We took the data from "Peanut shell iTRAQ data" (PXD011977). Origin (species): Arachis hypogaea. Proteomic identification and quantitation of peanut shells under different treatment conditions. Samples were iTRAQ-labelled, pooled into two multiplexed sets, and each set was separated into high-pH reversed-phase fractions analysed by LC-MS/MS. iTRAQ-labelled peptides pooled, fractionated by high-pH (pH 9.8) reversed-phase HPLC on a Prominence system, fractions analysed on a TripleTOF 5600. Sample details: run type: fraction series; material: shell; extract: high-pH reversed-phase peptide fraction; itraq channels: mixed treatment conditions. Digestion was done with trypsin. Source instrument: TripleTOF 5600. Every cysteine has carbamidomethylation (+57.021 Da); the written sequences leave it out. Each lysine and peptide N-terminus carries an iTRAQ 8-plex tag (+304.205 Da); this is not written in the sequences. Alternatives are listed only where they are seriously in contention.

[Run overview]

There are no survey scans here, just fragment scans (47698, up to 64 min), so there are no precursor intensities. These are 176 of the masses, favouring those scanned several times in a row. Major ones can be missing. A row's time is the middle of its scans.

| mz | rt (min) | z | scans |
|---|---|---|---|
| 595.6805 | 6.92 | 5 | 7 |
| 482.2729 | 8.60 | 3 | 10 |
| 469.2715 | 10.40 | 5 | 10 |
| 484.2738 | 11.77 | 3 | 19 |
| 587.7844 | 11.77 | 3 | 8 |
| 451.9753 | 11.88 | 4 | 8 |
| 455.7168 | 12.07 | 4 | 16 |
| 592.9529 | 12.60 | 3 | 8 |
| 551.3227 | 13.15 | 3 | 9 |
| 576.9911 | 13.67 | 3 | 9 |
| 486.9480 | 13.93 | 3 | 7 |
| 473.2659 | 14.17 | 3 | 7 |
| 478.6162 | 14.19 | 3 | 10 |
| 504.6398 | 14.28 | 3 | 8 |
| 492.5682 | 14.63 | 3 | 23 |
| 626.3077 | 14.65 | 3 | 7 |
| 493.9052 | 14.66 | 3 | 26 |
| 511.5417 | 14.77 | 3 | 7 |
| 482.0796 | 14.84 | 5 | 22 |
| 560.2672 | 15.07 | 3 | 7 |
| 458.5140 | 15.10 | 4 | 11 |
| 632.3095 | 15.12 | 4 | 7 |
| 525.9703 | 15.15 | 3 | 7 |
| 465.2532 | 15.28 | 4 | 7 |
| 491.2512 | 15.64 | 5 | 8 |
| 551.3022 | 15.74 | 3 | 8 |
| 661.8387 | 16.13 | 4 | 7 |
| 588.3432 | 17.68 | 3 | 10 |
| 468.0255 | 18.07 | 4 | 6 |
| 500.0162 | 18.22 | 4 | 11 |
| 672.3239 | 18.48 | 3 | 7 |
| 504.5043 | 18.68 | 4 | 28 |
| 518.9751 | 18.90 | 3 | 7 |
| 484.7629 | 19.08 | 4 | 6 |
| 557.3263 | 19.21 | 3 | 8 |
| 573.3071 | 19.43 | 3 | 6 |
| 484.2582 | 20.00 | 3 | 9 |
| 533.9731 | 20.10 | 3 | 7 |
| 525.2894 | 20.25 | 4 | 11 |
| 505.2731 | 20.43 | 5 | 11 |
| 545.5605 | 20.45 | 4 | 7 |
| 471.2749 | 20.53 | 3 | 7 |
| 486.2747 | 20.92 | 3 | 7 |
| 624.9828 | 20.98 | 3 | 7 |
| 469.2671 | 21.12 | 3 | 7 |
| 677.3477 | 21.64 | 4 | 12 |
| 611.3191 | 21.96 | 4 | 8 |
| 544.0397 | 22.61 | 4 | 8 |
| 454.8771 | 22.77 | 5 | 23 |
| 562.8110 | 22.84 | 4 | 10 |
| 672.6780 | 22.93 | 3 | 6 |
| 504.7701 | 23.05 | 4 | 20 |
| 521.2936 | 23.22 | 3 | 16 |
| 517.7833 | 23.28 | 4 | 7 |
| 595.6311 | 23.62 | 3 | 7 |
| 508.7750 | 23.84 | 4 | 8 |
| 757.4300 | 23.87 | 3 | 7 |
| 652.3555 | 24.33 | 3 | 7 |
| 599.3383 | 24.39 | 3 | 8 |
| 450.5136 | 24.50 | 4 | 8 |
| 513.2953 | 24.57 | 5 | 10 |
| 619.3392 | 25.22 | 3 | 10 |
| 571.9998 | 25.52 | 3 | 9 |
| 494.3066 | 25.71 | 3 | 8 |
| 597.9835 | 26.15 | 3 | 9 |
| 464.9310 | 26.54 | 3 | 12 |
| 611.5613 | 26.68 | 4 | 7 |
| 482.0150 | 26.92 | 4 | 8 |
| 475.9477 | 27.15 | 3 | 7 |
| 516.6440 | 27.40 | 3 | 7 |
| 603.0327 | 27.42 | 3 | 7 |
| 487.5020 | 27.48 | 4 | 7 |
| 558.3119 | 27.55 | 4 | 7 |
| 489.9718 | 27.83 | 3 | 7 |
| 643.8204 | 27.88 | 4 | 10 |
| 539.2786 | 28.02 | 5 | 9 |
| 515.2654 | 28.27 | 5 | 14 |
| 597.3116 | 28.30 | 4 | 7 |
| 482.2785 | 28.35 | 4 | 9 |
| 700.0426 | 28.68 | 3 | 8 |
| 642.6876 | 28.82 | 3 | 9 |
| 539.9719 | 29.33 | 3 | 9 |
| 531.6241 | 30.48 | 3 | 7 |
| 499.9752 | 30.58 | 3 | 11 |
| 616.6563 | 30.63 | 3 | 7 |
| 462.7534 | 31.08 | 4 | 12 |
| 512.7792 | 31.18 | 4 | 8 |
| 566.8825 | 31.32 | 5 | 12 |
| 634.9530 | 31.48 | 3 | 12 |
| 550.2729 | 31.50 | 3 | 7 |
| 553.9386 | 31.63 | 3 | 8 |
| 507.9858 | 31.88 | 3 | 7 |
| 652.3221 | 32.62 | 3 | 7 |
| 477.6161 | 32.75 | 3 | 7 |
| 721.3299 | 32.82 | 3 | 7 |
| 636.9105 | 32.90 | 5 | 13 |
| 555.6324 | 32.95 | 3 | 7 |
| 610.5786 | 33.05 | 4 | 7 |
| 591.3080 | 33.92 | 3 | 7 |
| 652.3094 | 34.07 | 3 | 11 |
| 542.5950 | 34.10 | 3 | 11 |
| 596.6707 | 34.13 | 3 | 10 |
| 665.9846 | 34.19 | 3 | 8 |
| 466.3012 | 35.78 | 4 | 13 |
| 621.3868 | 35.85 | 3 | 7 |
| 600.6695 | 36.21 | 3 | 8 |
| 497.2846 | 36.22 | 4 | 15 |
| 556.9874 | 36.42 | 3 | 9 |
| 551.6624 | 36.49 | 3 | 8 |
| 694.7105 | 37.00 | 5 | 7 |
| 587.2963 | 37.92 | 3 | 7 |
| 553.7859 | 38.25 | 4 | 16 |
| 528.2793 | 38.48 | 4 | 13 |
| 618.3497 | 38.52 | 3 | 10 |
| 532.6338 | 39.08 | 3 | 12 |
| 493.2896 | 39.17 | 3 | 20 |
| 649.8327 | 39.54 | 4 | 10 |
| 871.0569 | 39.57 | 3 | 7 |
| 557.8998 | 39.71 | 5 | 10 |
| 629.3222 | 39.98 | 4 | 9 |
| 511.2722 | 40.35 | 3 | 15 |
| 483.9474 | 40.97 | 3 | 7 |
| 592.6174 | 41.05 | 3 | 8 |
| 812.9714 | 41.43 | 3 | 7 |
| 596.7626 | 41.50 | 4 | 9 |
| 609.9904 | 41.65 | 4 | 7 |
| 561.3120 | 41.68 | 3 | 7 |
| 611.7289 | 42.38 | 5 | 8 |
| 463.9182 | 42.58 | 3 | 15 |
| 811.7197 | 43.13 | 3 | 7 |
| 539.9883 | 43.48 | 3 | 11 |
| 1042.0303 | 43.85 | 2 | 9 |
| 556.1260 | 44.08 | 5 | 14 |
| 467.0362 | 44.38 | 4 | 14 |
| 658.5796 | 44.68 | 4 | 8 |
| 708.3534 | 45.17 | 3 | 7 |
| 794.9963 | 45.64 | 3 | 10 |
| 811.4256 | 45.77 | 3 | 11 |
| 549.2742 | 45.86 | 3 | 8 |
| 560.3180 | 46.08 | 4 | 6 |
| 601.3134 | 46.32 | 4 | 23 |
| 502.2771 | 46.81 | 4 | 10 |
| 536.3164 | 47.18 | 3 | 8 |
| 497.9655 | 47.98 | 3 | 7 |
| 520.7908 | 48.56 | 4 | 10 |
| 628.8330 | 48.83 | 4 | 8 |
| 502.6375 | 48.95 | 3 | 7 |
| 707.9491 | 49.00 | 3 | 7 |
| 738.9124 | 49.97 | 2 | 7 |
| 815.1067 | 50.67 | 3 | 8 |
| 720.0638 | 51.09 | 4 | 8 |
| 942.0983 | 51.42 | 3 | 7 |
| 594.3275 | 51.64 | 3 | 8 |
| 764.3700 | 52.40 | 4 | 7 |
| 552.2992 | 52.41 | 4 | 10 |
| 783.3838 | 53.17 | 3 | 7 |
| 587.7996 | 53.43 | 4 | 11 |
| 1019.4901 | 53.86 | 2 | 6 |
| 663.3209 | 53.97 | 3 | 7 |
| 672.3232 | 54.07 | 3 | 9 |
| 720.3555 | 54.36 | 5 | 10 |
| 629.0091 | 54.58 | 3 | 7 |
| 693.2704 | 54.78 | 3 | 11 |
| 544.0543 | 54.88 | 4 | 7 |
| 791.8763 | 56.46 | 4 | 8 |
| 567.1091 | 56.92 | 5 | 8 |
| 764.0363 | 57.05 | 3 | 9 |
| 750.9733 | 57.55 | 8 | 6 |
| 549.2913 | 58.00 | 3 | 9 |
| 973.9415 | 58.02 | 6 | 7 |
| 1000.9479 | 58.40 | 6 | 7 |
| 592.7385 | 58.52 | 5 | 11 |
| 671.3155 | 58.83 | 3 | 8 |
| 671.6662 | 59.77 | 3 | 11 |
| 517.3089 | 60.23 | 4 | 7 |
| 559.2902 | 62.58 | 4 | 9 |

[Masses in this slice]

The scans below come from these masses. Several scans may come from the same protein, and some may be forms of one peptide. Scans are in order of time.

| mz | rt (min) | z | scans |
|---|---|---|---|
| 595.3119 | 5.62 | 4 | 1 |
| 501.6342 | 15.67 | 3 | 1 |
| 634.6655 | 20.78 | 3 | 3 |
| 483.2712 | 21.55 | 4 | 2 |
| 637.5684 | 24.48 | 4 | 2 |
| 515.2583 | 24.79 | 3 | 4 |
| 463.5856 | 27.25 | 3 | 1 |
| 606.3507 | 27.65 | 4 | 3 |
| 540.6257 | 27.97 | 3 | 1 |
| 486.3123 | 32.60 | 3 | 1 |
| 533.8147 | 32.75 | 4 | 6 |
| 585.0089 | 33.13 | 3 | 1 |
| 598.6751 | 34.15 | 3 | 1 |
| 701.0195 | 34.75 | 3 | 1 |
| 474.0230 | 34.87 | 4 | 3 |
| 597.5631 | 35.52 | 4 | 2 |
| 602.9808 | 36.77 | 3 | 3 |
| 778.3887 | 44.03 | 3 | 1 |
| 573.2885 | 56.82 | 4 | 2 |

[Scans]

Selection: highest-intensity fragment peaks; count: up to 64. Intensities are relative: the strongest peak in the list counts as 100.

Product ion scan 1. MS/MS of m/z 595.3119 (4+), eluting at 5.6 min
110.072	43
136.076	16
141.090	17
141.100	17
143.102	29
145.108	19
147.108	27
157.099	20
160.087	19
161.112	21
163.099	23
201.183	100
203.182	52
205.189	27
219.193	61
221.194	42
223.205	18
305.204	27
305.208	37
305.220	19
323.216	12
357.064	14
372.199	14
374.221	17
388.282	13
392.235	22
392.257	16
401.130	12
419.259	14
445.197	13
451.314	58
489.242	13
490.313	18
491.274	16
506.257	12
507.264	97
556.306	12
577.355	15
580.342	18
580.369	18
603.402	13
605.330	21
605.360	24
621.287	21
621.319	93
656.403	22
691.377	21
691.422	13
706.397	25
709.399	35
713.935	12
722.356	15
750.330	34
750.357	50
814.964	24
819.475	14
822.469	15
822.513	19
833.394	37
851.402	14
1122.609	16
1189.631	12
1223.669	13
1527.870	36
Possible peptides:
1. SDNETTDGKIEEK	confident
Ions assigned:
110.072	43	unknown
136.076	16	unknown
141.090	17	unknown
141.100	17	unknown
143.102	29	unknown
145.108	19	unknown
147.108	27	unknown
157.099	20	unknown
160.087	19	unknown
161.112	21	unknown
163.099	23	unknown
201.183	100	unknown
203.182	52	unknown
205.189	27	unknown
219.193	61	unknown
221.194	42	unknown
223.205	18	unknown
305.204	27	unknown
305.208	37	whole tag
305.220	19	unknown
323.216	12	unknown
357.064	14	unknown
372.199	14	unknown
374.221	17	unknown
388.282	13	unknown
392.235	22	b1
392.257	16	unknown
401.130	12	unknown
419.259	14	unknown
445.197	13	unknown
451.314	58	y1
489.242	13	b2-H2O
490.313	18	unknown
491.274	16	unknown
506.257	12	unknown
507.264	97	b2
556.306	12	unknown
577.355	15	unknown
580.342	18	unknown
580.369	18	y2
603.402	13	int(GKI)
605.330	21	unknown
605.360	24	int(DGK)
621.287	21	unknown
621.319	93	b3
656.403	22	y6²⁺
691.377	21	y3-H2O
691.422	13	unknown
706.397	25	int(TDGK)
709.399	35	y3
713.935	12	y7²⁺
722.356	15	a4
750.330	34	unknown
750.357	50	b4
814.964	24	y9²⁺
819.475	14	unknown
822.469	15	y4
822.513	19	unknown
833.394	37	b5-H2O
851.402	14	b5
1122.609	16	unknown
1189.631	12	precursor²⁺
1223.669	13	unknown
1527.870	36	y8

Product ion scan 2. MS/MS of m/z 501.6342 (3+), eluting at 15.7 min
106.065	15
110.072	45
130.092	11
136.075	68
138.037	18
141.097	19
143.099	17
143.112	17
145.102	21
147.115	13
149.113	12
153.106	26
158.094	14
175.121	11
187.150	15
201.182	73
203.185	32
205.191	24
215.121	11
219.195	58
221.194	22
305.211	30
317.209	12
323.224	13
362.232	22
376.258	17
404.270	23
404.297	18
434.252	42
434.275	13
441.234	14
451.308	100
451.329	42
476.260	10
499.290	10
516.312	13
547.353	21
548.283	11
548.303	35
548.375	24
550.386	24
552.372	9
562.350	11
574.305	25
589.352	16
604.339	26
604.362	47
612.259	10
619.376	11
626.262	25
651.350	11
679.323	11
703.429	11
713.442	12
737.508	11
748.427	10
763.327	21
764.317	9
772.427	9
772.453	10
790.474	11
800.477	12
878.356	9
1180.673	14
Possible peptides:
1. ELGVSYVK	confident
Ions assigned:
106.065	15	unknown
110.072	45	unknown
130.092	11	unknown
136.075	68	immonium Y
138.037	18	unknown
141.097	19	unknown
143.099	17	unknown
143.112	17	unknown
145.102	21	unknown
147.115	13	unknown
149.113	12	unknown
153.106	26	unknown
158.094	14	unknown
175.121	11	unknown
187.150	15	unknown
201.182	73	unknown
203.185	32	unknown
205.191	24	unknown
215.121	11	unknown
219.195	58	unknown
221.194	22	unknown
305.211	30	whole tag
317.209	12	unknown
323.224	13	unknown
362.232	22	unknown
376.258	17	unknown
404.270	23	unknown
404.297	18	unknown
434.252	42	b1
434.275	13	unknown
441.234	14	unknown
451.308	100	y1
451.329	42	unknown
476.260	10	unknown
499.290	10	unknown
516.312	13	unknown
547.353	21	b2
548.283	11	unknown
548.303	35	unknown
548.375	24	unknown
550.386	24	y2
552.372	9	unknown
562.350	11	unknown
574.305	25	unknown
589.352	16	unknown
604.339	26	unknown
604.362	47	b3
612.259	10	unknown
619.376	11	unknown
626.262	25	unknown
651.350	11	unknown
679.323	11	unknown
703.429	11	b4
713.442	12	y3
737.508	11	unknown
748.427	10	unknown
763.327	21	unknown
764.317	9	unknown
772.427	9	unknown
772.453	10	b5-H2O
790.474	11	b5
800.477	12	y4
878.356	9	unknown
1180.673	14	unknown

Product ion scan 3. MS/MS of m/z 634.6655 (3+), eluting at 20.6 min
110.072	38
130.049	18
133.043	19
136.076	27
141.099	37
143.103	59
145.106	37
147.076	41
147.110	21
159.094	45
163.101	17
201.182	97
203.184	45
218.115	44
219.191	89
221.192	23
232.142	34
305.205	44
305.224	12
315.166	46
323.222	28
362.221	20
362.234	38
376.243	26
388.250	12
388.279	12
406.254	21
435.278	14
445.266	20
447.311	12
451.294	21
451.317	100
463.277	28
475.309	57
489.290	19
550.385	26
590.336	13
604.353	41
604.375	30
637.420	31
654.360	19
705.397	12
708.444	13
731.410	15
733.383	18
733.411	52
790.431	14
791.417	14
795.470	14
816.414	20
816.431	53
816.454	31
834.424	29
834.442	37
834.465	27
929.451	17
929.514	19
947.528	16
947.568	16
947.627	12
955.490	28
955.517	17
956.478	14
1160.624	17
Possible peptides:
1. TTFWDAEKPAQ	confident
Ions assigned:
110.072	38	unknown
130.049	18	y1-NH3
133.043	19	unknown
136.076	27	unknown
141.099	37	unknown
143.103	59	unknown
145.106	37	unknown
147.076	41	y1
147.110	21	unknown
159.094	45	immonium W
163.101	17	unknown
201.182	97	unknown
203.184	45	unknown
218.115	44	y2
219.191	89	unknown
221.192	23	unknown
232.142	34	unknown
305.205	44	unknown
305.224	12	unknown
315.166	46	y3
323.222	28	unknown
362.221	20	unknown
362.234	38	unknown
376.243	26	unknown
388.250	12	unknown
388.279	12	unknown
406.254	21	b1
435.278	14	unknown
445.266	20	unknown
447.311	12	unknown
451.294	21	unknown
451.317	100	unknown
463.277	28	unknown
475.309	57	unknown
489.290	19	b2-H2O
550.385	26	unknown
590.336	13	unknown
604.353	41	unknown
604.375	30	unknown
637.420	31	unknown
654.360	19	b3
705.397	12	unknown
708.444	13	unknown
731.410	15	unknown
733.383	18	unknown
733.411	52	unknown
790.431	14	unknown
791.417	14	unknown
795.470	14	unknown
816.414	20	unknown
816.431	53	unknown
816.454	31	unknown
834.424	29	unknown
834.442	37	b9-NH3²⁺
834.465	27	unknown
929.451	17	unknown
929.514	19	y6-H2O
947.528	16	y6
947.568	16	unknown
947.627	12	unknown
955.490	28	b5
955.517	17	unknown
956.478	14	b5 M+1
1160.624	17	unknown

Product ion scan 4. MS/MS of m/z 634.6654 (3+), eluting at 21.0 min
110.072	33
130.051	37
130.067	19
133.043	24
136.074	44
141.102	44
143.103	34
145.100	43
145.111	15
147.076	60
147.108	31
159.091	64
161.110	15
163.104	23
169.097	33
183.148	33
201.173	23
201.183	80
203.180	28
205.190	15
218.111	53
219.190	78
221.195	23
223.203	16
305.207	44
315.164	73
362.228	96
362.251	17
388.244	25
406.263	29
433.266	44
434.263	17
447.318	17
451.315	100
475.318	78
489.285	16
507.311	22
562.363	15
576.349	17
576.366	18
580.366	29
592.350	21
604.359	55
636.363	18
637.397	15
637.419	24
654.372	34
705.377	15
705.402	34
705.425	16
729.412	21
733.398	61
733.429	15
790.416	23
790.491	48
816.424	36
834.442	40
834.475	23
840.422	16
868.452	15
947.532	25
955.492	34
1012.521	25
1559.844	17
The same precursor as scan 3 and at about the same time. Shared peaks include scan 3's b1, b3, b5, y1, y2, y3 and y6.
Possible peptides:
1. TTFWDAEKPAQ	confident
Ions assigned:
110.072	33	unknown
130.051	37	y1-NH3
130.067	19	unknown
133.043	24	unknown
136.074	44	unknown
141.102	44	unknown
143.103	34	unknown
145.100	43	unknown
145.111	15	unknown
147.076	60	y1
147.108	31	unknown
159.091	64	immonium W
161.110	15	unknown
163.104	23	unknown
169.097	33	unknown
183.148	33	unknown
201.173	23	unknown
201.183	80	unknown
203.180	28	unknown
205.190	15	unknown
218.111	53	y2
219.190	78	unknown
221.195	23	unknown
223.203	16	unknown
305.207	44	whole tag
315.164	73	y3
362.228	96	unknown
362.251	17	unknown
388.244	25	unknown
406.263	29	b1
433.266	44	unknown
434.263	17	unknown
447.318	17	unknown
451.315	100	unknown
475.318	78	unknown
489.285	16	b2-H2O
507.311	22	b2
562.363	15	unknown
576.349	17	unknown
576.366	18	unknown
580.366	29	unknown
592.350	21	unknown
604.359	55	unknown
636.363	18	b3-H2O
637.397	15	unknown
637.419	24	unknown
654.372	34	b3
705.377	15	unknown
705.402	34	unknown
705.425	16	unknown
729.412	21	unknown
733.398	61	unknown
733.429	15	unknown
790.416	23	unknown
790.491	48	unknown
816.424	36	unknown
834.442	40	b9-NH3²⁺
834.475	23	unknown
840.422	16	b4
868.452	15	unknown
947.532	25	y6
955.492	34	b5
1012.521	25	unknown
1559.844	17	unknown

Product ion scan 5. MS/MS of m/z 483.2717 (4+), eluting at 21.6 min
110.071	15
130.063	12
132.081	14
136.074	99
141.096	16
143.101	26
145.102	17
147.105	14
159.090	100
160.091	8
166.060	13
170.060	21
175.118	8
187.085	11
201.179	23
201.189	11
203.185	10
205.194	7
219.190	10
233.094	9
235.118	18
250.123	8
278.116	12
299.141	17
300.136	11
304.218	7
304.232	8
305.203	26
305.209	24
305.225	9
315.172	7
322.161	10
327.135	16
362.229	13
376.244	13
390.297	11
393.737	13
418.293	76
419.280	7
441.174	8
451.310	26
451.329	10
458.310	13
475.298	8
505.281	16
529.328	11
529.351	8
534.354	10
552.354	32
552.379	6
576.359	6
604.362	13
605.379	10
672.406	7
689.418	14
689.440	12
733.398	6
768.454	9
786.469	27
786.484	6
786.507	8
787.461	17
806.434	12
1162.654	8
Possible peptides:
1. IWYYNVPHTK as its M+1 isotope	fairly confident
2. IWYYN(+0.98)VPHTK	doubtful
Ions assigned under the best match:
110.071	15	immonium H
130.063	12	unknown
132.081	14	unknown
136.074	99	immonium Y
141.096	16	unknown
143.101	26	unknown
145.102	17	unknown
147.105	14	unknown
159.090	100	immonium W
160.091	8	immonium W M+1
166.060	13	unknown
170.060	21	unknown
175.118	8	unknown
187.085	11	unknown
201.179	23	unknown
201.189	11	unknown
203.185	10	unknown
205.194	7	unknown
219.190	10	unknown
233.094	9	unknown
235.118	18	int(PH)
250.123	8	unknown
278.116	12	unknown
299.141	17	unknown
300.136	11	unknown
304.218	7	unknown
304.232	8	unknown
305.203	26	unknown
305.209	24	whole tag
305.225	9	unknown
315.172	7	unknown
322.161	10	unknown
327.135	16	int(YY)
362.229	13	unknown
376.244	13	unknown
390.297	11	a1
393.737	13	y4²⁺
418.293	76	b1
419.280	7	unknown
441.174	8	int(YYN)
451.310	26	y1
451.329	10	unknown
458.310	13	unknown
475.298	8	unknown
505.281	16	unknown
529.328	11	unknown
529.351	8	unknown
534.354	10	y2-H2O
552.354	32	y2
552.379	6	unknown
576.359	6	a2
604.362	13	b2
605.379	10	unknown
672.406	7	y3-NH3
689.418	14	y3
689.440	12	unknown
733.398	6	unknown
768.454	9	y4-H2O
786.469	27	unknown
786.484	6	y4
786.507	8	unknown
787.461	17	unknown
806.434	12	unknown
1162.654	8	y7

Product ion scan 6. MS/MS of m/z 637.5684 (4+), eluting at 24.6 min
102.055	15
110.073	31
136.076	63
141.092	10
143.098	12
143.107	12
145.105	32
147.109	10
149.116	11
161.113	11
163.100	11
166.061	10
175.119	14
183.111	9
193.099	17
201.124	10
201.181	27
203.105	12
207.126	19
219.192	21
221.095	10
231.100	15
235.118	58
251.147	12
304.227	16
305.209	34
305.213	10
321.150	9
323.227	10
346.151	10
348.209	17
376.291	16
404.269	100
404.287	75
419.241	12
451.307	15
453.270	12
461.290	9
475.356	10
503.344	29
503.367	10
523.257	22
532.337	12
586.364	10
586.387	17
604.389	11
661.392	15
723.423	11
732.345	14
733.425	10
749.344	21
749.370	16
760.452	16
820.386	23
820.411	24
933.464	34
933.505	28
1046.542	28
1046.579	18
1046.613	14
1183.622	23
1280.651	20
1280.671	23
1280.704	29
Possible peptides:
1. VISEADGYQPHLIAPEQGYR	tentative
2. VVTEADGYQPHLIAPEQGYR	doubtful
Ions assigned under the best match:
102.055	15	immonium E
110.073	31	immonium H
136.076	63	immonium Y
141.092	10	unknown
143.098	12	unknown
143.107	12	unknown
145.105	32	unknown
147.109	10	unknown
149.116	11	unknown
161.113	11	unknown
163.100	11	unknown
166.061	10	unknown
175.119	14	y1
183.111	9	unknown
193.099	17	unknown
201.124	10	unknown
201.181	27	unknown
203.105	12	unknown
207.126	19	unknown
219.192	21	unknown
221.095	10	unknown
231.100	15	unknown
235.118	58	unknown
251.147	12	unknown
304.227	16	unknown
305.209	34	unknown
305.213	10	whole tag
321.150	9	y2-NH3
323.227	10	unknown
346.151	10	unknown
348.209	17	unknown
376.291	16	a1
404.269	100	unknown
404.287	75	b1
419.241	12	unknown
451.307	15	unknown
453.270	12	unknown
461.290	9	int(PHLI)
475.356	10	unknown
503.344	29	unknown
503.367	10	unknown
523.257	22	y4
532.337	12	unknown
586.364	10	unknown
586.387	17	b3-H2O
604.389	11	b3
661.392	15	unknown
723.423	11	unknown
732.345	14	y6-NH3
733.425	10	b4
749.344	21	unknown
749.370	16	y6
760.452	16	unknown
820.386	23	y7
820.411	24	unknown
933.464	34	y8
933.505	28	unknown
1046.542	28	unknown
1046.579	18	y9
1046.613	14	unknown
1183.622	23	y10
1280.651	20	unknown
1280.671	23	y11
1280.704	29	unknown

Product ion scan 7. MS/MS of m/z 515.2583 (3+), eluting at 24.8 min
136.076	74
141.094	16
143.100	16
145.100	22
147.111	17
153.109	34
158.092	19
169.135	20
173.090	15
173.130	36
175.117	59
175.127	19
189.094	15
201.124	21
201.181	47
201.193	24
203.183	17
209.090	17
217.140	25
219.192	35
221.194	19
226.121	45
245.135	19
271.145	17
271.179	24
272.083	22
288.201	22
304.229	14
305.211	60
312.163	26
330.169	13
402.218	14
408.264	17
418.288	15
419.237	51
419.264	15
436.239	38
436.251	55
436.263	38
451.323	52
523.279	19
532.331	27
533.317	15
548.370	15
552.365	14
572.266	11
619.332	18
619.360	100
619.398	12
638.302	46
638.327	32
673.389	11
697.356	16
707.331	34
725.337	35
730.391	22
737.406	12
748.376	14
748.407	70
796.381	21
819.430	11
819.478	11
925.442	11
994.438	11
Possible peptides:
1. MSDSAESLMLR	confident
Ions assigned:
136.076	74	unknown
141.094	16	unknown
143.100	16	unknown
145.100	22	unknown
147.111	17	unknown
153.109	34	unknown
158.092	19	y1-NH3
169.135	20	unknown
173.090	15	unknown
173.130	36	unknown
175.117	59	y1
175.127	19	unknown
189.094	15	unknown
201.124	21	unknown
201.181	47	unknown
201.193	24	unknown
203.183	17	unknown
209.090	17	unknown
217.140	25	unknown
219.192	35	unknown
221.194	19	unknown
226.121	45	unknown
245.135	19	unknown
271.145	17	unknown
271.179	24	y2-NH3
272.083	22	unknown
288.201	22	y2
304.229	14	unknown
305.211	60	whole tag
312.163	26	unknown
330.169	13	int(ESL)
402.218	14	y3-NH3
408.264	17	a1
418.288	15	unknown
419.237	51	y3
419.264	15	unknown
436.239	38	unknown
436.251	55	b1
436.263	38	unknown
451.323	52	unknown
523.279	19	b2
532.331	27	y4
533.317	15	unknown
548.370	15	unknown
552.365	14	unknown
572.266	11	unknown
619.332	18	unknown
619.360	100	y5
619.398	12	unknown
638.302	46	b3
638.327	32	unknown
673.389	11	unknown
697.356	16	unknown
707.331	34	b4-H2O
725.337	35	b4
730.391	22	y6-H2O
737.406	12	unknown
748.376	14	unknown
748.407	70	y6
796.381	21	b5
819.430	11	y7
819.478	11	unknown
925.442	11	b6
994.438	11	b7-H2O

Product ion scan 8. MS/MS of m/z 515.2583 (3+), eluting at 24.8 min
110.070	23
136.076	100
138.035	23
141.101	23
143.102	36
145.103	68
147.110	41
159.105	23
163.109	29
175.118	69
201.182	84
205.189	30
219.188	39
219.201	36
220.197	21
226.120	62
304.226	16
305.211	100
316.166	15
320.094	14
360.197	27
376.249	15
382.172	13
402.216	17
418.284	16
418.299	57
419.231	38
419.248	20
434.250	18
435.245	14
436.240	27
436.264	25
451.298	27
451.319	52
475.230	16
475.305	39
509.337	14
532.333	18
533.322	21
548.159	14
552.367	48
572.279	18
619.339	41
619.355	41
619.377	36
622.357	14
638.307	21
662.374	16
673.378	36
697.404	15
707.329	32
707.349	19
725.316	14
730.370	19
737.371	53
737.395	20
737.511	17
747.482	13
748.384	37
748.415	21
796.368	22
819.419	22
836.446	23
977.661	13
Same precursor as scan 7 and at about the same time. The peaks in common include that scan's b3, b5, y1, y3, y4, y5, y6 and y7.
Possible peptides:
1. MSDSAESLMLR	confident
Ions assigned:
110.070	23	unknown
136.076	100	unknown
138.035	23	unknown
141.101	23	unknown
143.102	36	unknown
145.103	68	unknown
147.110	41	unknown
159.105	23	unknown
163.109	29	unknown
175.118	69	y1
201.182	84	unknown
205.189	30	unknown
219.188	39	unknown
219.201	36	unknown
220.197	21	unknown
226.120	62	unknown
304.226	16	unknown
305.211	100	whole tag
316.166	15	unknown
320.094	14	unknown
360.197	27	unknown
376.249	15	unknown
382.172	13	unknown
402.216	17	y3-NH3
418.284	16	unknown
418.299	57	unknown
419.231	38	unknown
419.248	20	y3
434.250	18	unknown
435.245	14	unknown
436.240	27	unknown
436.264	25	b1
451.298	27	unknown
451.319	52	unknown
475.230	16	unknown
475.305	39	unknown
509.337	14	unknown
532.333	18	y4
533.322	21	unknown
548.159	14	unknown
552.367	48	unknown
572.279	18	unknown
619.339	41	unknown
619.355	41	y5
619.377	36	unknown
622.357	14	unknown
638.307	21	b3
662.374	16	unknown
673.378	36	unknown
697.404	15	unknown
707.329	32	b4-H2O
707.349	19	unknown
725.316	14	b4
730.370	19	y6-H2O
737.371	53	unknown
737.395	20	unknown
737.511	17	unknown
747.482	13	unknown
748.384	37	unknown
748.415	21	y6
796.368	22	b5
819.419	22	y7
836.446	23	unknown
977.661	13	unknown

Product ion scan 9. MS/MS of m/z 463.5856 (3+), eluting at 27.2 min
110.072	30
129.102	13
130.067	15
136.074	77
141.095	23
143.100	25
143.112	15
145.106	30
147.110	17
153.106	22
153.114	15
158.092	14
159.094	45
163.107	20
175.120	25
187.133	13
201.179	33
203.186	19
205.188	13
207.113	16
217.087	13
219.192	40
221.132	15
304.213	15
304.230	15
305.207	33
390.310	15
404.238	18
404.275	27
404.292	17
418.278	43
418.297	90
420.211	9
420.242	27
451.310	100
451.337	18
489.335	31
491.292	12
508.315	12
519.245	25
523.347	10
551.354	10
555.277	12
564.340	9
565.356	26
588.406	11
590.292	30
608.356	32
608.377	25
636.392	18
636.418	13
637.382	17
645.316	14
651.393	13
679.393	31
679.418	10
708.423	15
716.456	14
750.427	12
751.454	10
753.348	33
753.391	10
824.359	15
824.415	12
Possible peptides:
1. IFAYADTQR	confident
Ions assigned:
110.072	30	unknown
129.102	13	unknown
130.067	15	unknown
136.074	77	immonium Y
141.095	23	unknown
143.100	25	unknown
143.112	15	unknown
145.106	30	unknown
147.110	17	unknown
153.106	22	unknown
153.114	15	unknown
158.092	14	y1-NH3
159.094	45	unknown
163.107	20	unknown
175.120	25	y1
187.133	13	unknown
201.179	33	unknown
203.186	19	unknown
205.188	13	unknown
207.113	16	unknown
217.087	13	unknown
219.192	40	unknown
221.132	15	unknown
304.213	15	unknown
304.230	15	unknown
305.207	33	unknown
390.310	15	a1
404.238	18	y3
404.275	27	unknown
404.292	17	unknown
418.278	43	unknown
418.297	90	b1
420.211	9	unknown
420.242	27	unknown
451.310	100	unknown
451.337	18	unknown
489.335	31	unknown
491.292	12	unknown
508.315	12	unknown
519.245	25	y4
523.347	10	unknown
551.354	10	unknown
555.277	12	unknown
564.340	9	unknown
565.356	26	b2
588.406	11	unknown
590.292	30	y5
608.356	32	unknown
608.377	25	unknown
636.392	18	b3
636.418	13	unknown
637.382	17	unknown
645.316	14	unknown
651.393	13	unknown
679.393	31	unknown
679.418	10	unknown
708.423	15	unknown
716.456	14	unknown
750.427	12	unknown
751.454	10	unknown
753.348	33	y6
753.391	10	unknown
824.359	15	unknown
824.415	12	y7

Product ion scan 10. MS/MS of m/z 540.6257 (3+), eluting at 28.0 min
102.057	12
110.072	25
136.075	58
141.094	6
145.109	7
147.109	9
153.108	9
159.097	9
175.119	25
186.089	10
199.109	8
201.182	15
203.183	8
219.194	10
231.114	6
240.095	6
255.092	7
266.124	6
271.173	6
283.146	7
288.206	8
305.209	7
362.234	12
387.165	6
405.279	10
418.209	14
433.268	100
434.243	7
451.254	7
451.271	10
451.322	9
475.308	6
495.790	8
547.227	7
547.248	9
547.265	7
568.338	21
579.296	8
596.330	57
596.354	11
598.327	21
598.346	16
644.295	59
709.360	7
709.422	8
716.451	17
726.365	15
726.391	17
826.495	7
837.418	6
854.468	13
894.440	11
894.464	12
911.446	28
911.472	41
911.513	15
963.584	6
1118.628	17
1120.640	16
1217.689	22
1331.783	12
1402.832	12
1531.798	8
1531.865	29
Possible peptides:
1. QYLGQQFYLR	confident
Ions assigned:
102.057	12	unknown
110.072	25	unknown
136.075	58	immonium Y
141.094	6	unknown
145.109	7	unknown
147.109	9	unknown
153.108	9	unknown
159.097	9	unknown
175.119	25	y1
186.089	10	int(GQ)
199.109	8	unknown
201.182	15	unknown
203.183	8	unknown
219.194	10	unknown
231.114	6	unknown
240.095	6	unknown
255.092	7	unknown
266.124	6	unknown
271.173	6	y2-NH3
283.146	7	unknown
288.206	8	y2
305.209	7	whole tag
362.234	12	unknown
387.165	6	unknown
405.279	10	a1
418.209	14	unknown
433.268	100	b1
434.243	7	y3-NH3
451.254	7	unknown
451.271	10	y3
451.322	9	unknown
475.308	6	unknown
495.790	8	unknown
547.227	7	unknown
547.248	9	unknown
547.265	7	unknown
568.338	21	a2
579.296	8	b2-NH3
596.330	57	b2
596.354	11	unknown
598.327	21	y4
598.346	16	unknown
644.295	59	unknown
709.360	7	y5-NH3
709.422	8	b3
716.451	17	unknown
726.365	15	unknown
726.391	17	y5
826.495	7	unknown
837.418	6	y6-NH3
854.468	13	y6
894.440	11	y7-NH3
894.464	12	b5
911.446	28	unknown
911.472	41	y7
911.513	15	unknown
963.584	6	unknown
1118.628	17	unknown
1120.640	16	unknown
1217.689	22	unknown
1331.783	12	unknown
1402.832	12	unknown
1531.798	8	unknown
1531.865	29	unknown
Probably co-isolated: GILQHHQVIAEFEEIPEENR/5 at m/z 539.28, with y3 (418.209) | y4 (547.248) | y5 (644.295) | b4 (716.451) | b7 (1118.628) | b8 (1217.689)

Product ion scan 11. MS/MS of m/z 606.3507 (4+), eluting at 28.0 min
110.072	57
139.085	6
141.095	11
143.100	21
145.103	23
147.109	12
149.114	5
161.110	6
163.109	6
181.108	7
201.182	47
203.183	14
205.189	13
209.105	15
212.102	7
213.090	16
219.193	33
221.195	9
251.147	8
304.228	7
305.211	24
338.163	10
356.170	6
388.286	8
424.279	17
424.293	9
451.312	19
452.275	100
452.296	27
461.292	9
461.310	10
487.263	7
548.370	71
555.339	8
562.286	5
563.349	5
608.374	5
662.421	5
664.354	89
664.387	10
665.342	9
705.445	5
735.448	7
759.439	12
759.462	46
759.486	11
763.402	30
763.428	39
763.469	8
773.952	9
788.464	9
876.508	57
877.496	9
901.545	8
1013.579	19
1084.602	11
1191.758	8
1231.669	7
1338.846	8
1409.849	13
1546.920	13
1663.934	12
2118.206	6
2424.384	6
Possible peptides:
1. FPDVIHAFKPNPK	confident
Ions assigned:
110.072	57	immonium H
139.085	6	unknown
141.095	11	unknown
143.100	21	unknown
145.103	23	unknown
147.109	12	unknown
149.114	5	unknown
161.110	6	unknown
163.109	6	unknown
181.108	7	int(HA-CO)
201.182	47	unknown
203.183	14	unknown
205.189	13	unknown
209.105	15	int(HA)
212.102	7	int(PN)
213.090	16	int(PD)
219.193	33	unknown
221.195	9	unknown
251.147	8	int(IH)
304.228	7	unknown
305.211	24	whole tag
338.163	10	unknown
356.170	6	int(HAF)
388.286	8	unknown
424.279	17	a1
424.293	9	unknown
451.312	19	y1
452.275	100	b1
452.296	27	unknown
461.292	9	unknown
461.310	10	unknown
487.263	7	unknown
548.370	71	y2
555.339	8	b9³⁺
562.286	5	int(PDVIH)
563.349	5	unknown
608.374	5	unknown
662.421	5	y3
664.354	89	b3
664.387	10	unknown
665.342	9	unknown
705.445	5	y7²⁺
735.448	7	unknown
759.439	12	unknown
759.462	46	y4
759.486	11	unknown
763.402	30	unknown
763.428	39	b4
763.469	8	unknown
773.952	9	y8²⁺
788.464	9	int(HAFK)
876.508	57	b5
877.496	9	unknown
901.545	8	unknown
1013.579	19	b6
1084.602	11	b7
1191.758	8	y5
1231.669	7	b8
1338.846	8	y6
1409.849	13	y7
1546.920	13	y8
1663.934	12	b9
2118.206	6	unknown
2424.384	6	unknown

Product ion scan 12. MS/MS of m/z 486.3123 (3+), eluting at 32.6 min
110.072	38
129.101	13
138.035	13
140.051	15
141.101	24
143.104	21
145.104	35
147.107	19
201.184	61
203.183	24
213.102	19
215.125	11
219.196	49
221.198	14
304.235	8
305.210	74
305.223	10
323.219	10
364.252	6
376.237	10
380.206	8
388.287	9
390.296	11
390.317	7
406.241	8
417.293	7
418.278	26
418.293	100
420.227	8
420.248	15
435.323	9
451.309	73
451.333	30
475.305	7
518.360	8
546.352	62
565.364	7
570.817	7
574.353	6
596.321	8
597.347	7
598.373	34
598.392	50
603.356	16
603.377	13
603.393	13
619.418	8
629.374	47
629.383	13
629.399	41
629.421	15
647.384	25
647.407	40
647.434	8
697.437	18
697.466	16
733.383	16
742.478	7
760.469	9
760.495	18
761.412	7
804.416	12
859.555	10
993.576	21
Possible peptides:
1. LQTLVFK	confident
Ions assigned:
110.072	38	unknown
129.101	13	unknown
138.035	13	unknown
140.051	15	unknown
141.101	24	unknown
143.104	21	unknown
145.104	35	unknown
147.107	19	unknown
201.184	61	unknown
203.183	24	unknown
213.102	19	unknown
215.125	11	unknown
219.196	49	unknown
221.198	14	unknown
304.235	8	unknown
305.210	74	whole tag
305.223	10	unknown
323.219	10	unknown
364.252	6	unknown
376.237	10	unknown
380.206	8	unknown
388.287	9	unknown
390.296	11	a1
390.317	7	unknown
406.241	8	unknown
417.293	7	unknown
418.278	26	unknown
418.293	100	b1
420.227	8	unknown
420.248	15	unknown
435.323	9	unknown
451.309	73	y1
451.333	30	unknown
475.305	7	unknown
518.360	8	a2
546.352	62	b2
565.364	7	unknown
570.817	7	unknown
574.353	6	unknown
596.321	8	unknown
597.347	7	unknown
598.373	34	unknown
598.392	50	y2
603.356	16	unknown
603.377	13	unknown
603.393	13	unknown
619.418	8	a3
629.374	47	unknown
629.383	13	unknown
629.399	41	b3-H2O
629.421	15	unknown
647.384	25	unknown
647.407	40	b3
647.434	8	unknown
697.437	18	unknown
697.466	16	y3
733.383	16	unknown
742.478	7	b4-H2O
760.469	9	unknown
760.495	18	b4
761.412	7	unknown
804.416	12	unknown
859.555	10	b5
993.576	21	unknown

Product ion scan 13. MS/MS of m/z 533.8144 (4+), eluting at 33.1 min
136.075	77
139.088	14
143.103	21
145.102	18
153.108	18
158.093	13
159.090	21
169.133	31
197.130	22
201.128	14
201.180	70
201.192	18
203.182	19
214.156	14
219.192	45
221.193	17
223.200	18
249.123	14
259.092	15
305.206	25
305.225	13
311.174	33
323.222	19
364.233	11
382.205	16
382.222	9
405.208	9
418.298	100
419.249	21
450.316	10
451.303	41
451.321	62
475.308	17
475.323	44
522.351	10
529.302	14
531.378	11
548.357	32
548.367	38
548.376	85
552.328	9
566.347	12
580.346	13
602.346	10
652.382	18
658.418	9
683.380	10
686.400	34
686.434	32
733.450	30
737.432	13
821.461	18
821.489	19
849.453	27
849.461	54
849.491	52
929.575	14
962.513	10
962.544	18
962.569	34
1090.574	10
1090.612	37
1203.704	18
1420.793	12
Possible peptides:
1. LGPNYLQIPVNAPK	fairly confident
2. LGPNYLQLPVNAPK	doubtful
Ions assigned under the best match:
136.075	77	immonium Y
139.088	14	unknown
143.103	21	unknown
145.102	18	unknown
153.108	18	unknown
158.093	13	unknown
159.090	21	unknown
169.133	31	unknown
197.130	22	unknown
201.128	14	unknown
201.180	70	unknown
201.192	18	unknown
203.182	19	unknown
214.156	14	unknown
219.192	45	unknown
221.193	17	unknown
223.200	18	unknown
249.123	14	unknown
259.092	15	unknown
305.206	25	unknown
305.225	13	unknown
311.174	33	int(PVN)
323.222	19	unknown
364.233	11	unknown
382.205	16	int(PVNA)
382.222	9	unknown
405.208	9	int(YLQ)
418.298	100	b1
419.249	21	unknown
450.316	10	unknown
451.303	41	unknown
451.321	62	y1
475.308	17	unknown
475.323	44	b2
522.351	10	unknown
529.302	14	precursor-H2O⁴⁺
531.378	11	unknown
548.357	32	unknown
548.367	38	y2
548.376	85	unknown
552.328	9	unknown
566.347	12	unknown
580.346	13	unknown
602.346	10	unknown
652.382	18	unknown
658.418	9	a4
683.380	10	unknown
686.400	34	b4
686.434	32	unknown
733.450	30	y4
737.432	13	unknown
821.461	18	unknown
821.489	19	a5
849.453	27	unknown
849.461	54	unknown
849.491	52	b5
929.575	14	y6
962.513	10	unknown
962.544	18	unknown
962.569	34	b6
1090.574	10	unknown
1090.612	37	b7
1203.704	18	b8
1420.793	12	unknown

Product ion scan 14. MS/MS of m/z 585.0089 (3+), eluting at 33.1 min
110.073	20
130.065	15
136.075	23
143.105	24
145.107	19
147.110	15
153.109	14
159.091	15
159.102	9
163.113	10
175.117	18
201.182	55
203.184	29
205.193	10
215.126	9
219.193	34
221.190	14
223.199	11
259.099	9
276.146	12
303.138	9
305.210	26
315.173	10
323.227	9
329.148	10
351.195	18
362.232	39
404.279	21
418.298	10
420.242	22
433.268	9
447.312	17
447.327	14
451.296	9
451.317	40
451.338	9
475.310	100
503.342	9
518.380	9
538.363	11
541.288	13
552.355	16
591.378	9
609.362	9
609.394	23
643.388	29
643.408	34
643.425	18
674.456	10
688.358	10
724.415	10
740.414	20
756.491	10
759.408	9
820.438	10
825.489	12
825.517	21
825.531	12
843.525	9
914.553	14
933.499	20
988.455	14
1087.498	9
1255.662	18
Possible peptides:
1. GIPAISAVMGTK	confident
Ions assigned:
110.073	20	unknown
130.065	15	unknown
136.075	23	unknown
143.105	24	unknown
145.107	19	unknown
147.110	15	unknown
153.109	14	unknown
159.091	15	unknown
159.102	9	unknown
163.113	10	unknown
175.117	18	unknown
201.182	55	unknown
203.184	29	unknown
205.193	10	unknown
215.126	9	unknown
219.193	34	unknown
221.190	14	unknown
223.199	11	unknown
259.099	9	unknown
276.146	12	unknown
303.138	9	unknown
305.210	26	whole tag
315.173	10	unknown
323.227	9	unknown
329.148	10	unknown
351.195	18	unknown
362.232	39	b1
404.279	21	unknown
418.298	10	unknown
420.242	22	y5²⁺
433.268	9	unknown
447.312	17	unknown
447.327	14	a2
451.296	9	unknown
451.317	40	y1
451.338	9	unknown
475.310	100	b2
503.342	9	unknown
518.380	9	unknown
538.363	11	unknown
541.288	13	unknown
552.355	16	y2
591.378	9	y3-H2O
609.362	9	unknown
609.394	23	y3
643.388	29	unknown
643.408	34	b4
643.425	18	unknown
674.456	10	unknown
688.358	10	unknown
724.415	10	unknown
740.414	20	y4
756.491	10	b5
759.408	9	unknown
820.438	10	unknown
825.489	12	unknown
825.517	21	b6-H2O
825.531	12	unknown
843.525	9	b6
914.553	14	b7
933.499	20	unknown
988.455	14	unknown
1087.498	9	unknown
1255.662	18	unknown

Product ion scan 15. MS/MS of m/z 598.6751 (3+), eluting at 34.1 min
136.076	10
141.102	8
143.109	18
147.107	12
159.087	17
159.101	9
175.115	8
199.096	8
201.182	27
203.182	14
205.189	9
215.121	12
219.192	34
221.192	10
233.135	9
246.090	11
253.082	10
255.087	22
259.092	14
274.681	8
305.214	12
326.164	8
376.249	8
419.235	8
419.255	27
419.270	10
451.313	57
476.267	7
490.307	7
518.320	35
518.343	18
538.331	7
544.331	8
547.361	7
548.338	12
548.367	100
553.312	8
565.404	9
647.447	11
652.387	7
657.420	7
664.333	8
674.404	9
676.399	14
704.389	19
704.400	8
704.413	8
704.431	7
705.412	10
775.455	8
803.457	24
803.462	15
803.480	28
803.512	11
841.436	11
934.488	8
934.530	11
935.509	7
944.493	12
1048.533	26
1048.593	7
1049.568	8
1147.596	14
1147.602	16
Possible peptides:
1. NVWVMNVVPK	confident
Ions assigned:
136.076	10	unknown
141.102	8	unknown
143.109	18	unknown
147.107	12	unknown
159.087	17	unknown
159.101	9	unknown
175.115	8	unknown
199.096	8	unknown
201.182	27	unknown
203.182	14	unknown
205.189	9	unknown
215.121	12	unknown
219.192	34	unknown
221.192	10	unknown
233.135	9	unknown
246.090	11	unknown
253.082	10	unknown
255.087	22	unknown
259.092	14	unknown
274.681	8	y2²⁺
305.214	12	whole tag
326.164	8	unknown
376.249	8	unknown
419.235	8	unknown
419.255	27	b1
419.270	10	unknown
451.313	57	y1
476.267	7	unknown
490.307	7	a2
518.320	35	b2
518.343	18	unknown
538.331	7	unknown
544.331	8	unknown
547.361	7	unknown
548.338	12	unknown
548.367	100	y2
553.312	8	unknown
565.404	9	unknown
647.447	11	y3
652.387	7	unknown
657.420	7	unknown
664.333	8	unknown
674.404	9	unknown
676.399	14	a3
704.389	19	unknown
704.400	8	b3
704.413	8	unknown
704.431	7	unknown
705.412	10	unknown
775.455	8	unknown
803.457	24	unknown
803.462	15	unknown
803.480	28	b4
803.512	11	unknown
841.436	11	unknown
934.488	8	unknown
934.530	11	b5
935.509	7	unknown
944.493	12	unknown
1048.533	26	b6
1048.593	7	unknown
1049.568	8	unknown
1147.596	14	unknown
1147.602	16	b7

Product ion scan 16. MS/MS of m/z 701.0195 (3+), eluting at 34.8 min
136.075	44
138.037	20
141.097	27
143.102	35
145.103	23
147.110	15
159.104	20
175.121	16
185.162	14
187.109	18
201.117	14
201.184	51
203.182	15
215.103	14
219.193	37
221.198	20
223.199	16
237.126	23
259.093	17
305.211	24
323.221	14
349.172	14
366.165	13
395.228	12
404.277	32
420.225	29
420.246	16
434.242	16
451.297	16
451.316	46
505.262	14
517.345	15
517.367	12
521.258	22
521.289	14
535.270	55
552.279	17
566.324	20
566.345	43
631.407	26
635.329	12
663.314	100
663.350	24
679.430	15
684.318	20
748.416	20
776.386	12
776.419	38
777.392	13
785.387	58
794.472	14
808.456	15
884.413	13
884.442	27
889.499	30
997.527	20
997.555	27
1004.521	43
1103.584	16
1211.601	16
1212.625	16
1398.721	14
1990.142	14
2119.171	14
Possible peptides: no peptide assigned

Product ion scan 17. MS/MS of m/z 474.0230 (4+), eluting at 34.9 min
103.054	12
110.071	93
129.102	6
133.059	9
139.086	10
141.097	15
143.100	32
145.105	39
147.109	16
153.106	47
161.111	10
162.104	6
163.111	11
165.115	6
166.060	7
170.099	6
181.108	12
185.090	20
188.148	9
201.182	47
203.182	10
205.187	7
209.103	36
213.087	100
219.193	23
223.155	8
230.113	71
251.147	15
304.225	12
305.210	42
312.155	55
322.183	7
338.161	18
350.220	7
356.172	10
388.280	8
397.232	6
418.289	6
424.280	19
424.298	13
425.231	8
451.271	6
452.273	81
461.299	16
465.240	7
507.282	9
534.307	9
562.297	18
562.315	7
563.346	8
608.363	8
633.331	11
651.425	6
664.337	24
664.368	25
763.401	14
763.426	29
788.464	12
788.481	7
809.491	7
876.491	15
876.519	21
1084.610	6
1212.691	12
Compared with scan 11, this peptide measures about 529.31 Da lighter. Shared peaks include scan 11's b1, b3, b4, b5 and b7.
Possible peptides:
1. FPDVIHAFKPN	confident
Ions assigned:
103.054	12	unknown
110.071	93	immonium H
129.102	6	unknown
133.059	9	y1
139.086	10	unknown
141.097	15	unknown
143.100	32	unknown
145.105	39	unknown
147.109	16	unknown
153.106	47	unknown
161.111	10	unknown
162.104	6	unknown
163.111	11	unknown
165.115	6	unknown
166.060	7	unknown
170.099	6	unknown
181.108	12	unknown
185.090	20	unknown
188.148	9	unknown
201.182	47	unknown
203.182	10	unknown
205.187	7	unknown
209.103	36	unknown
213.087	100	y2-NH3
219.193	23	unknown
223.155	8	unknown
230.113	71	y2
251.147	15	unknown
304.225	12	unknown
305.210	42	whole tag
312.155	55	int(PDV)
322.183	7	int(IHA)
338.161	18	unknown
350.220	7	int(VIH)
356.172	10	int(HAF)
388.280	8	unknown
397.232	6	unknown
418.289	6	unknown
424.280	19	a1
424.298	13	unknown
425.231	8	unknown
451.271	6	unknown
452.273	81	b1
461.299	16	unknown
465.240	7	int(DVIH)
507.282	9	b6²⁺
534.307	9	unknown
562.297	18	int(PDVIH)
562.315	7	unknown
563.346	8	unknown
608.363	8	unknown
633.331	11	int(PDVIHA)
651.425	6	unknown
664.337	24	unknown
664.368	25	b3
763.401	14	unknown
763.426	29	b4
788.464	12	int(HAFK)
788.481	7	unknown
809.491	7	y4
876.491	15	unknown
876.519	21	b5
1084.610	6	b7
1212.691	12	y8-NH3

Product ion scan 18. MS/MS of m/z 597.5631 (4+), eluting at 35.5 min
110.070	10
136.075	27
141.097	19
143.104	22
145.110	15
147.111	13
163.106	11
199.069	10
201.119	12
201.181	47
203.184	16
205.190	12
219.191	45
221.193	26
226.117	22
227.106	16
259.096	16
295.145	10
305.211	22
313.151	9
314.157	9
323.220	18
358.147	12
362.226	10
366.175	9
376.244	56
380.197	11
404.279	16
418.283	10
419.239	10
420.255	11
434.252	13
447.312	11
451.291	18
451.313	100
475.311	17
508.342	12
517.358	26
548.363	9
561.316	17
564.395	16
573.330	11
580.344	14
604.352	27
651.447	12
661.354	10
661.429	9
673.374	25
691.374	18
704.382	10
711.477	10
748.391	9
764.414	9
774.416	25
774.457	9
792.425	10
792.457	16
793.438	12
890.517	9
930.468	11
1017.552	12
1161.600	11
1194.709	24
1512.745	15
Possible peptides:
1. AVESTPQSASGIEDLFK	confident
Ions assigned:
110.070	10	unknown
136.075	27	unknown
141.097	19	unknown
143.104	22	unknown
145.110	15	unknown
147.111	13	unknown
163.106	11	unknown
199.069	10	unknown
201.119	12	unknown
201.181	47	unknown
203.184	16	unknown
205.190	12	unknown
219.191	45	unknown
221.193	26	unknown
226.117	22	unknown
227.106	16	unknown
259.096	16	unknown
295.145	10	unknown
305.211	22	whole tag
313.151	9	int(PQS)
314.157	9	unknown
323.220	18	unknown
358.147	12	unknown
362.226	10	unknown
366.175	9	unknown
376.244	56	b1
380.197	11	unknown
404.279	16	unknown
418.283	10	unknown
419.239	10	unknown
420.255	11	unknown
434.252	13	unknown
447.312	11	a2
451.291	18	unknown
451.313	100	y1
475.311	17	b2
508.342	12	unknown
517.358	26	unknown
548.363	9	unknown
561.316	17	unknown
564.395	16	unknown
573.330	11	unknown
580.344	14	unknown
604.352	27	b3
651.447	12	unknown
661.354	10	unknown
661.429	9	unknown
673.374	25	b4-H2O
691.374	18	b4
704.382	10	unknown
711.477	10	y3
748.391	9	unknown
764.414	9	unknown
774.416	25	b5-H2O
774.457	9	unknown
792.425	10	b5
792.457	16	unknown
793.438	12	unknown
890.517	9	unknown
930.468	11	unknown
1017.552	12	b7
1161.600	11	unknown
1194.709	24	unknown
1512.745	15	unknown

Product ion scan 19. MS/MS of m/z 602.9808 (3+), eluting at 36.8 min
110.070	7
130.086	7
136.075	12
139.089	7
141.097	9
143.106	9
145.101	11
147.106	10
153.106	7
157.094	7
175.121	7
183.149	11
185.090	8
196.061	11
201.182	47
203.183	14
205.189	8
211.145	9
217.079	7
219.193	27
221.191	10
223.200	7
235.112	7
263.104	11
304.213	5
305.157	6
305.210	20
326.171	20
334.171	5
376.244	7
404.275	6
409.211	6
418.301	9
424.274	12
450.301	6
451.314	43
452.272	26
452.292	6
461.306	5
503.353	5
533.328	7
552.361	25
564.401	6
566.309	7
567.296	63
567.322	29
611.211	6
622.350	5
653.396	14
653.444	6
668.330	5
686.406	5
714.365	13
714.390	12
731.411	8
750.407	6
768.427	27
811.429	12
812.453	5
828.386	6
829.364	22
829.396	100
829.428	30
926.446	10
Possible peptides:
1. FDFDPLDTTK	confident
Ions assigned:
110.070	7	unknown
130.086	7	unknown
136.075	12	unknown
139.089	7	unknown
141.097	9	unknown
143.106	9	unknown
145.101	11	unknown
147.106	10	unknown
153.106	7	unknown
157.094	7	unknown
175.121	7	unknown
183.149	11	unknown
185.090	8	unknown
196.061	11	unknown
201.182	47	unknown
203.183	14	unknown
205.189	8	unknown
211.145	9	unknown
217.079	7	unknown
219.193	27	unknown
221.191	10	unknown
223.200	7	unknown
235.112	7	unknown
263.104	11	unknown
304.213	5	unknown
305.157	6	unknown
305.210	20	whole tag
326.171	20	int(DPL)
334.171	5	unknown
376.244	7	unknown
404.275	6	unknown
409.211	6	unknown
418.301	9	unknown
424.274	12	a1
450.301	6	unknown
451.314	43	y1
452.272	26	b1
452.292	6	unknown
461.306	5	unknown
503.353	5	unknown
533.328	7	unknown
552.361	25	y2
564.401	6	unknown
566.309	7	unknown
567.296	63	b2
567.322	29	unknown
611.211	6	unknown
622.350	5	unknown
653.396	14	y3
653.444	6	unknown
668.330	5	unknown
686.406	5	unknown
714.365	13	b3
714.390	12	unknown
731.411	8	unknown
750.407	6	y4-H2O
768.427	27	y4
811.429	12	unknown
812.453	5	unknown
828.386	6	unknown
829.364	22	unknown
829.396	100	b4
829.428	30	unknown
926.446	10	b5

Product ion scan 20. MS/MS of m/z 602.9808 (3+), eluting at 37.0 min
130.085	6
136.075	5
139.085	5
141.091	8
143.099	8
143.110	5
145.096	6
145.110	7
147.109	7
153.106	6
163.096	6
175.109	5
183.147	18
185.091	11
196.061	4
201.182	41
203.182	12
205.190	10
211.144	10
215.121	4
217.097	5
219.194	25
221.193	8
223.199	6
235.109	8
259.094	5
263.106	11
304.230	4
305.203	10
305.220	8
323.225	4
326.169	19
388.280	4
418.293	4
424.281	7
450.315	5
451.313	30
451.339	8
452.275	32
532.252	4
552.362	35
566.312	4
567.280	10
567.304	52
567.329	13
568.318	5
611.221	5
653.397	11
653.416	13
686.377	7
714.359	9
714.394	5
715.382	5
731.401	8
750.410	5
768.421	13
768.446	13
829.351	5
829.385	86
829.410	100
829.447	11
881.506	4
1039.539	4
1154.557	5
Same precursor as scan 19 and at about the same time. Recurring here: scan 19's b1, b2, b4, y1 and y2.
Possible peptides:
1. FDFDPLDTTK	confident
Ions assigned:
130.085	6	unknown
136.075	5	unknown
139.085	5	unknown
141.091	8	unknown
143.099	8	unknown
143.110	5	unknown
145.096	6	unknown
145.110	7	unknown
147.109	7	unknown
153.106	6	unknown
163.096	6	unknown
175.109	5	unknown
183.147	18	unknown
185.091	11	unknown
196.061	4	unknown
201.182	41	unknown
203.182	12	unknown
205.190	10	unknown
211.144	10	unknown
215.121	4	unknown
217.097	5	unknown
219.194	25	unknown
221.193	8	unknown
223.199	6	unknown
235.109	8	unknown
259.094	5	unknown
263.106	11	unknown
304.230	4	unknown
305.203	10	unknown
305.220	8	unknown
323.225	4	unknown
326.169	19	int(DPL)
388.280	4	unknown
418.293	4	unknown
424.281	7	a1
450.315	5	unknown
451.313	30	y1
451.339	8	unknown
452.275	32	b1
532.252	4	unknown
552.362	35	y2
566.312	4	unknown
567.280	10	unknown
567.304	52	b2
567.329	13	unknown
568.318	5	unknown
611.221	5	unknown
653.397	11	unknown
653.416	13	y3
686.377	7	a3
714.359	9	unknown
714.394	5	b3
715.382	5	unknown
731.401	8	unknown
750.410	5	y4-H2O
768.421	13	unknown
768.446	13	y4
829.351	5	unknown
829.385	86	unknown
829.410	100	b4
829.447	11	unknown
881.506	4	y5
1039.539	4	b6
1154.557	5	b7

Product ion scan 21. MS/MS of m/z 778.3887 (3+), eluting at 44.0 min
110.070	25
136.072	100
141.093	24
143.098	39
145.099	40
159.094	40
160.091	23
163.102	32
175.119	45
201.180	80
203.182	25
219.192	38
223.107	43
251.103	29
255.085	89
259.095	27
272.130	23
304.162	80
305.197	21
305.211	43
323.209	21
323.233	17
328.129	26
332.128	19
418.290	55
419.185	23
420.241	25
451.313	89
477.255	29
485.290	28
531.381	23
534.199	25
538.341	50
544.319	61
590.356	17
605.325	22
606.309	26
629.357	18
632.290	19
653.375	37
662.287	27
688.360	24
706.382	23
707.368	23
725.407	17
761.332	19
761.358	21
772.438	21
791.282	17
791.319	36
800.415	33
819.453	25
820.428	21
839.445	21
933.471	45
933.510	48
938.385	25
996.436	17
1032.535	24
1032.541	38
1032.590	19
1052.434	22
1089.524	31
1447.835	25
Possible peptides: none found

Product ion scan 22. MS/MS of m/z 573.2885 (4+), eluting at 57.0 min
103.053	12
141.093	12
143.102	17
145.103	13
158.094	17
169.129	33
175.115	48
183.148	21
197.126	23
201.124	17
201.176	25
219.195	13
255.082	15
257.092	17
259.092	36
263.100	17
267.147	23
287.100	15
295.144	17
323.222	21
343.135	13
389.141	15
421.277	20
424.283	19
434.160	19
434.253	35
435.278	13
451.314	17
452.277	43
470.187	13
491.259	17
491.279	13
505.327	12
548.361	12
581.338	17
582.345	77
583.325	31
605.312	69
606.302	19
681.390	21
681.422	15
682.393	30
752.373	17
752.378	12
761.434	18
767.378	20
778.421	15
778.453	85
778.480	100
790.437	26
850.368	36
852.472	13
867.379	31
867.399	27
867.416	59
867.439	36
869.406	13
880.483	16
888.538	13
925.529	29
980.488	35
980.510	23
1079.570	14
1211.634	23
Possible peptides:
1. EGNFDLVGNN(+0.98)FPVFFIR	tentative
2. EGNFDLVGN(+0.98)NFPVFFIR	doubtful
3. EGNFDLVGNNFPVFFIR as its M+1 isotope	doubtful
Ions assigned under the best match:
103.053	12	unknown
141.093	12	unknown
143.102	17	unknown
145.103	13	unknown
158.094	17	y1-NH3
169.129	33	unknown
175.115	48	y1
183.148	21	unknown
197.126	23	unknown
201.124	17	unknown
201.176	25	unknown
219.195	13	unknown
255.082	15	unknown
257.092	17	unknown
259.092	36	unknown
263.100	17	unknown
267.147	23	unknown
287.100	15	int(GNN(+0.98))
295.144	17	unknown
323.222	21	unknown
343.135	13	unknown
389.141	15	unknown
421.277	20	unknown
424.283	19	unknown
434.160	19	int(GNFD)
434.253	35	b1
435.278	13	y3
451.314	17	unknown
452.277	43	unknown
470.187	13	unknown
491.259	17	int(FPVF)
491.279	13	b2
505.327	12	unknown
548.361	12	unknown
581.338	17	unknown
582.345	77	y4
583.325	31	unknown
605.312	69	b3
606.302	19	y10²⁺
681.390	21	unknown
681.422	15	y5
682.393	30	unknown
752.373	17	unknown
752.378	12	b4
761.434	18	y6-NH3
767.378	20	unknown
778.421	15	unknown
778.453	85	y6
778.480	100	unknown
790.437	26	unknown
850.368	36	b5-NH3
852.472	13	unknown
867.379	31	unknown
867.399	27	unknown
867.416	59	b5
867.439	36	unknown
869.406	13	unknown
880.483	16	unknown
888.538	13	unknown
925.529	29	y7
980.488	35	b6
980.510	23	unknown
1079.570	14	b7
1211.634	23	y10

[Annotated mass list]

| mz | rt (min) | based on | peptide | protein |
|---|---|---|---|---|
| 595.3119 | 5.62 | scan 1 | SDNETTDGKIEEK | Methyltransferase (A0A445B4Z9) |
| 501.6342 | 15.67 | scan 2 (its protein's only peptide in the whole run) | ELGVSYVK | choline-phosphate cytidylyltransferase (A0A444YBQ8) (rests on one peptide) |
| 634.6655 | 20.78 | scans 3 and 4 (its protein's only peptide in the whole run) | TTFWDAEKPAQ | Copper transport protein (A0A444XRZ2) (rests on one peptide) |
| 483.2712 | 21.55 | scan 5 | IWYYNVPHTK as its M+1 isotope | Methyltransferase (A0A445B4Z9) |
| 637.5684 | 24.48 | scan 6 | VISEADGYQPHLIAPEQGYR (uncertain) | - |
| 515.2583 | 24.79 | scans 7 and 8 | MSDSAESLMLR | Serine/threonine-protein phosphatase 2A activator (A0A445AAG0) |
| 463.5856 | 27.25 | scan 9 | IFAYADTQR | Catalase (A0A445BRP0) |
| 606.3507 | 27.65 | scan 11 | FPDVIHAFKPNPK | Catalase (A0A445BRP0) |
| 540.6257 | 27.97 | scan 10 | QYLGQQFYLR | L-ascorbate oxidase (A0A445BRK8) |
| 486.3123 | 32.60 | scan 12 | LQTLVFK | Uncharacterized protein (A0A445B116) |
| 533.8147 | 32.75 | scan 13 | LGPNYLQIPVNAPK | Catalase (A0A445BRP0) |
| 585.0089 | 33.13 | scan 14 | GIPAISAVMGTK | Methyltransferase (A0A445B4Z9) |
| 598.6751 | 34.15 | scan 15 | NVWVMNVVPK | Methyltransferase (A0A445BI49) |
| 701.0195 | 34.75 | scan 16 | no label | - |
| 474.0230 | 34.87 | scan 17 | FPDVIHAFKPN | Catalase (A0A445BRP0) |
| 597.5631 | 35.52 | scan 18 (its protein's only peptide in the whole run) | AVESTPQSASGIEDLFK | Arf-GAP domain-containing protein (A0A444Y4L8) (rests on one peptide) |
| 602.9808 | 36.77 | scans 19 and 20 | FDFDPLDTTK | Catalase (A0A445BRP0) |
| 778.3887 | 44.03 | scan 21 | no label | - |
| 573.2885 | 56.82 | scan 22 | EGNFDLVGNN(+0.98)FPVFFIR (modification uncertain) | Catalase (A0A445BRP0) |

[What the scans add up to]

- Scans 1, 5 and 14: 3 peptides of Methyltransferase (Ahy_A10g048378, A0A445B4Z9). These scans cover residues 169-181, 317-326 and 421-432 of its 783 residues.
- Scans 9, 11, 13, 17, 19, 20 and 22: 6 peptides of Catalase (Ahy_A08g037744, A0A445BRP0). These scans cover residues 130-146, 151-163, 282-291, 344-352 and 355-368 of its 491 residues.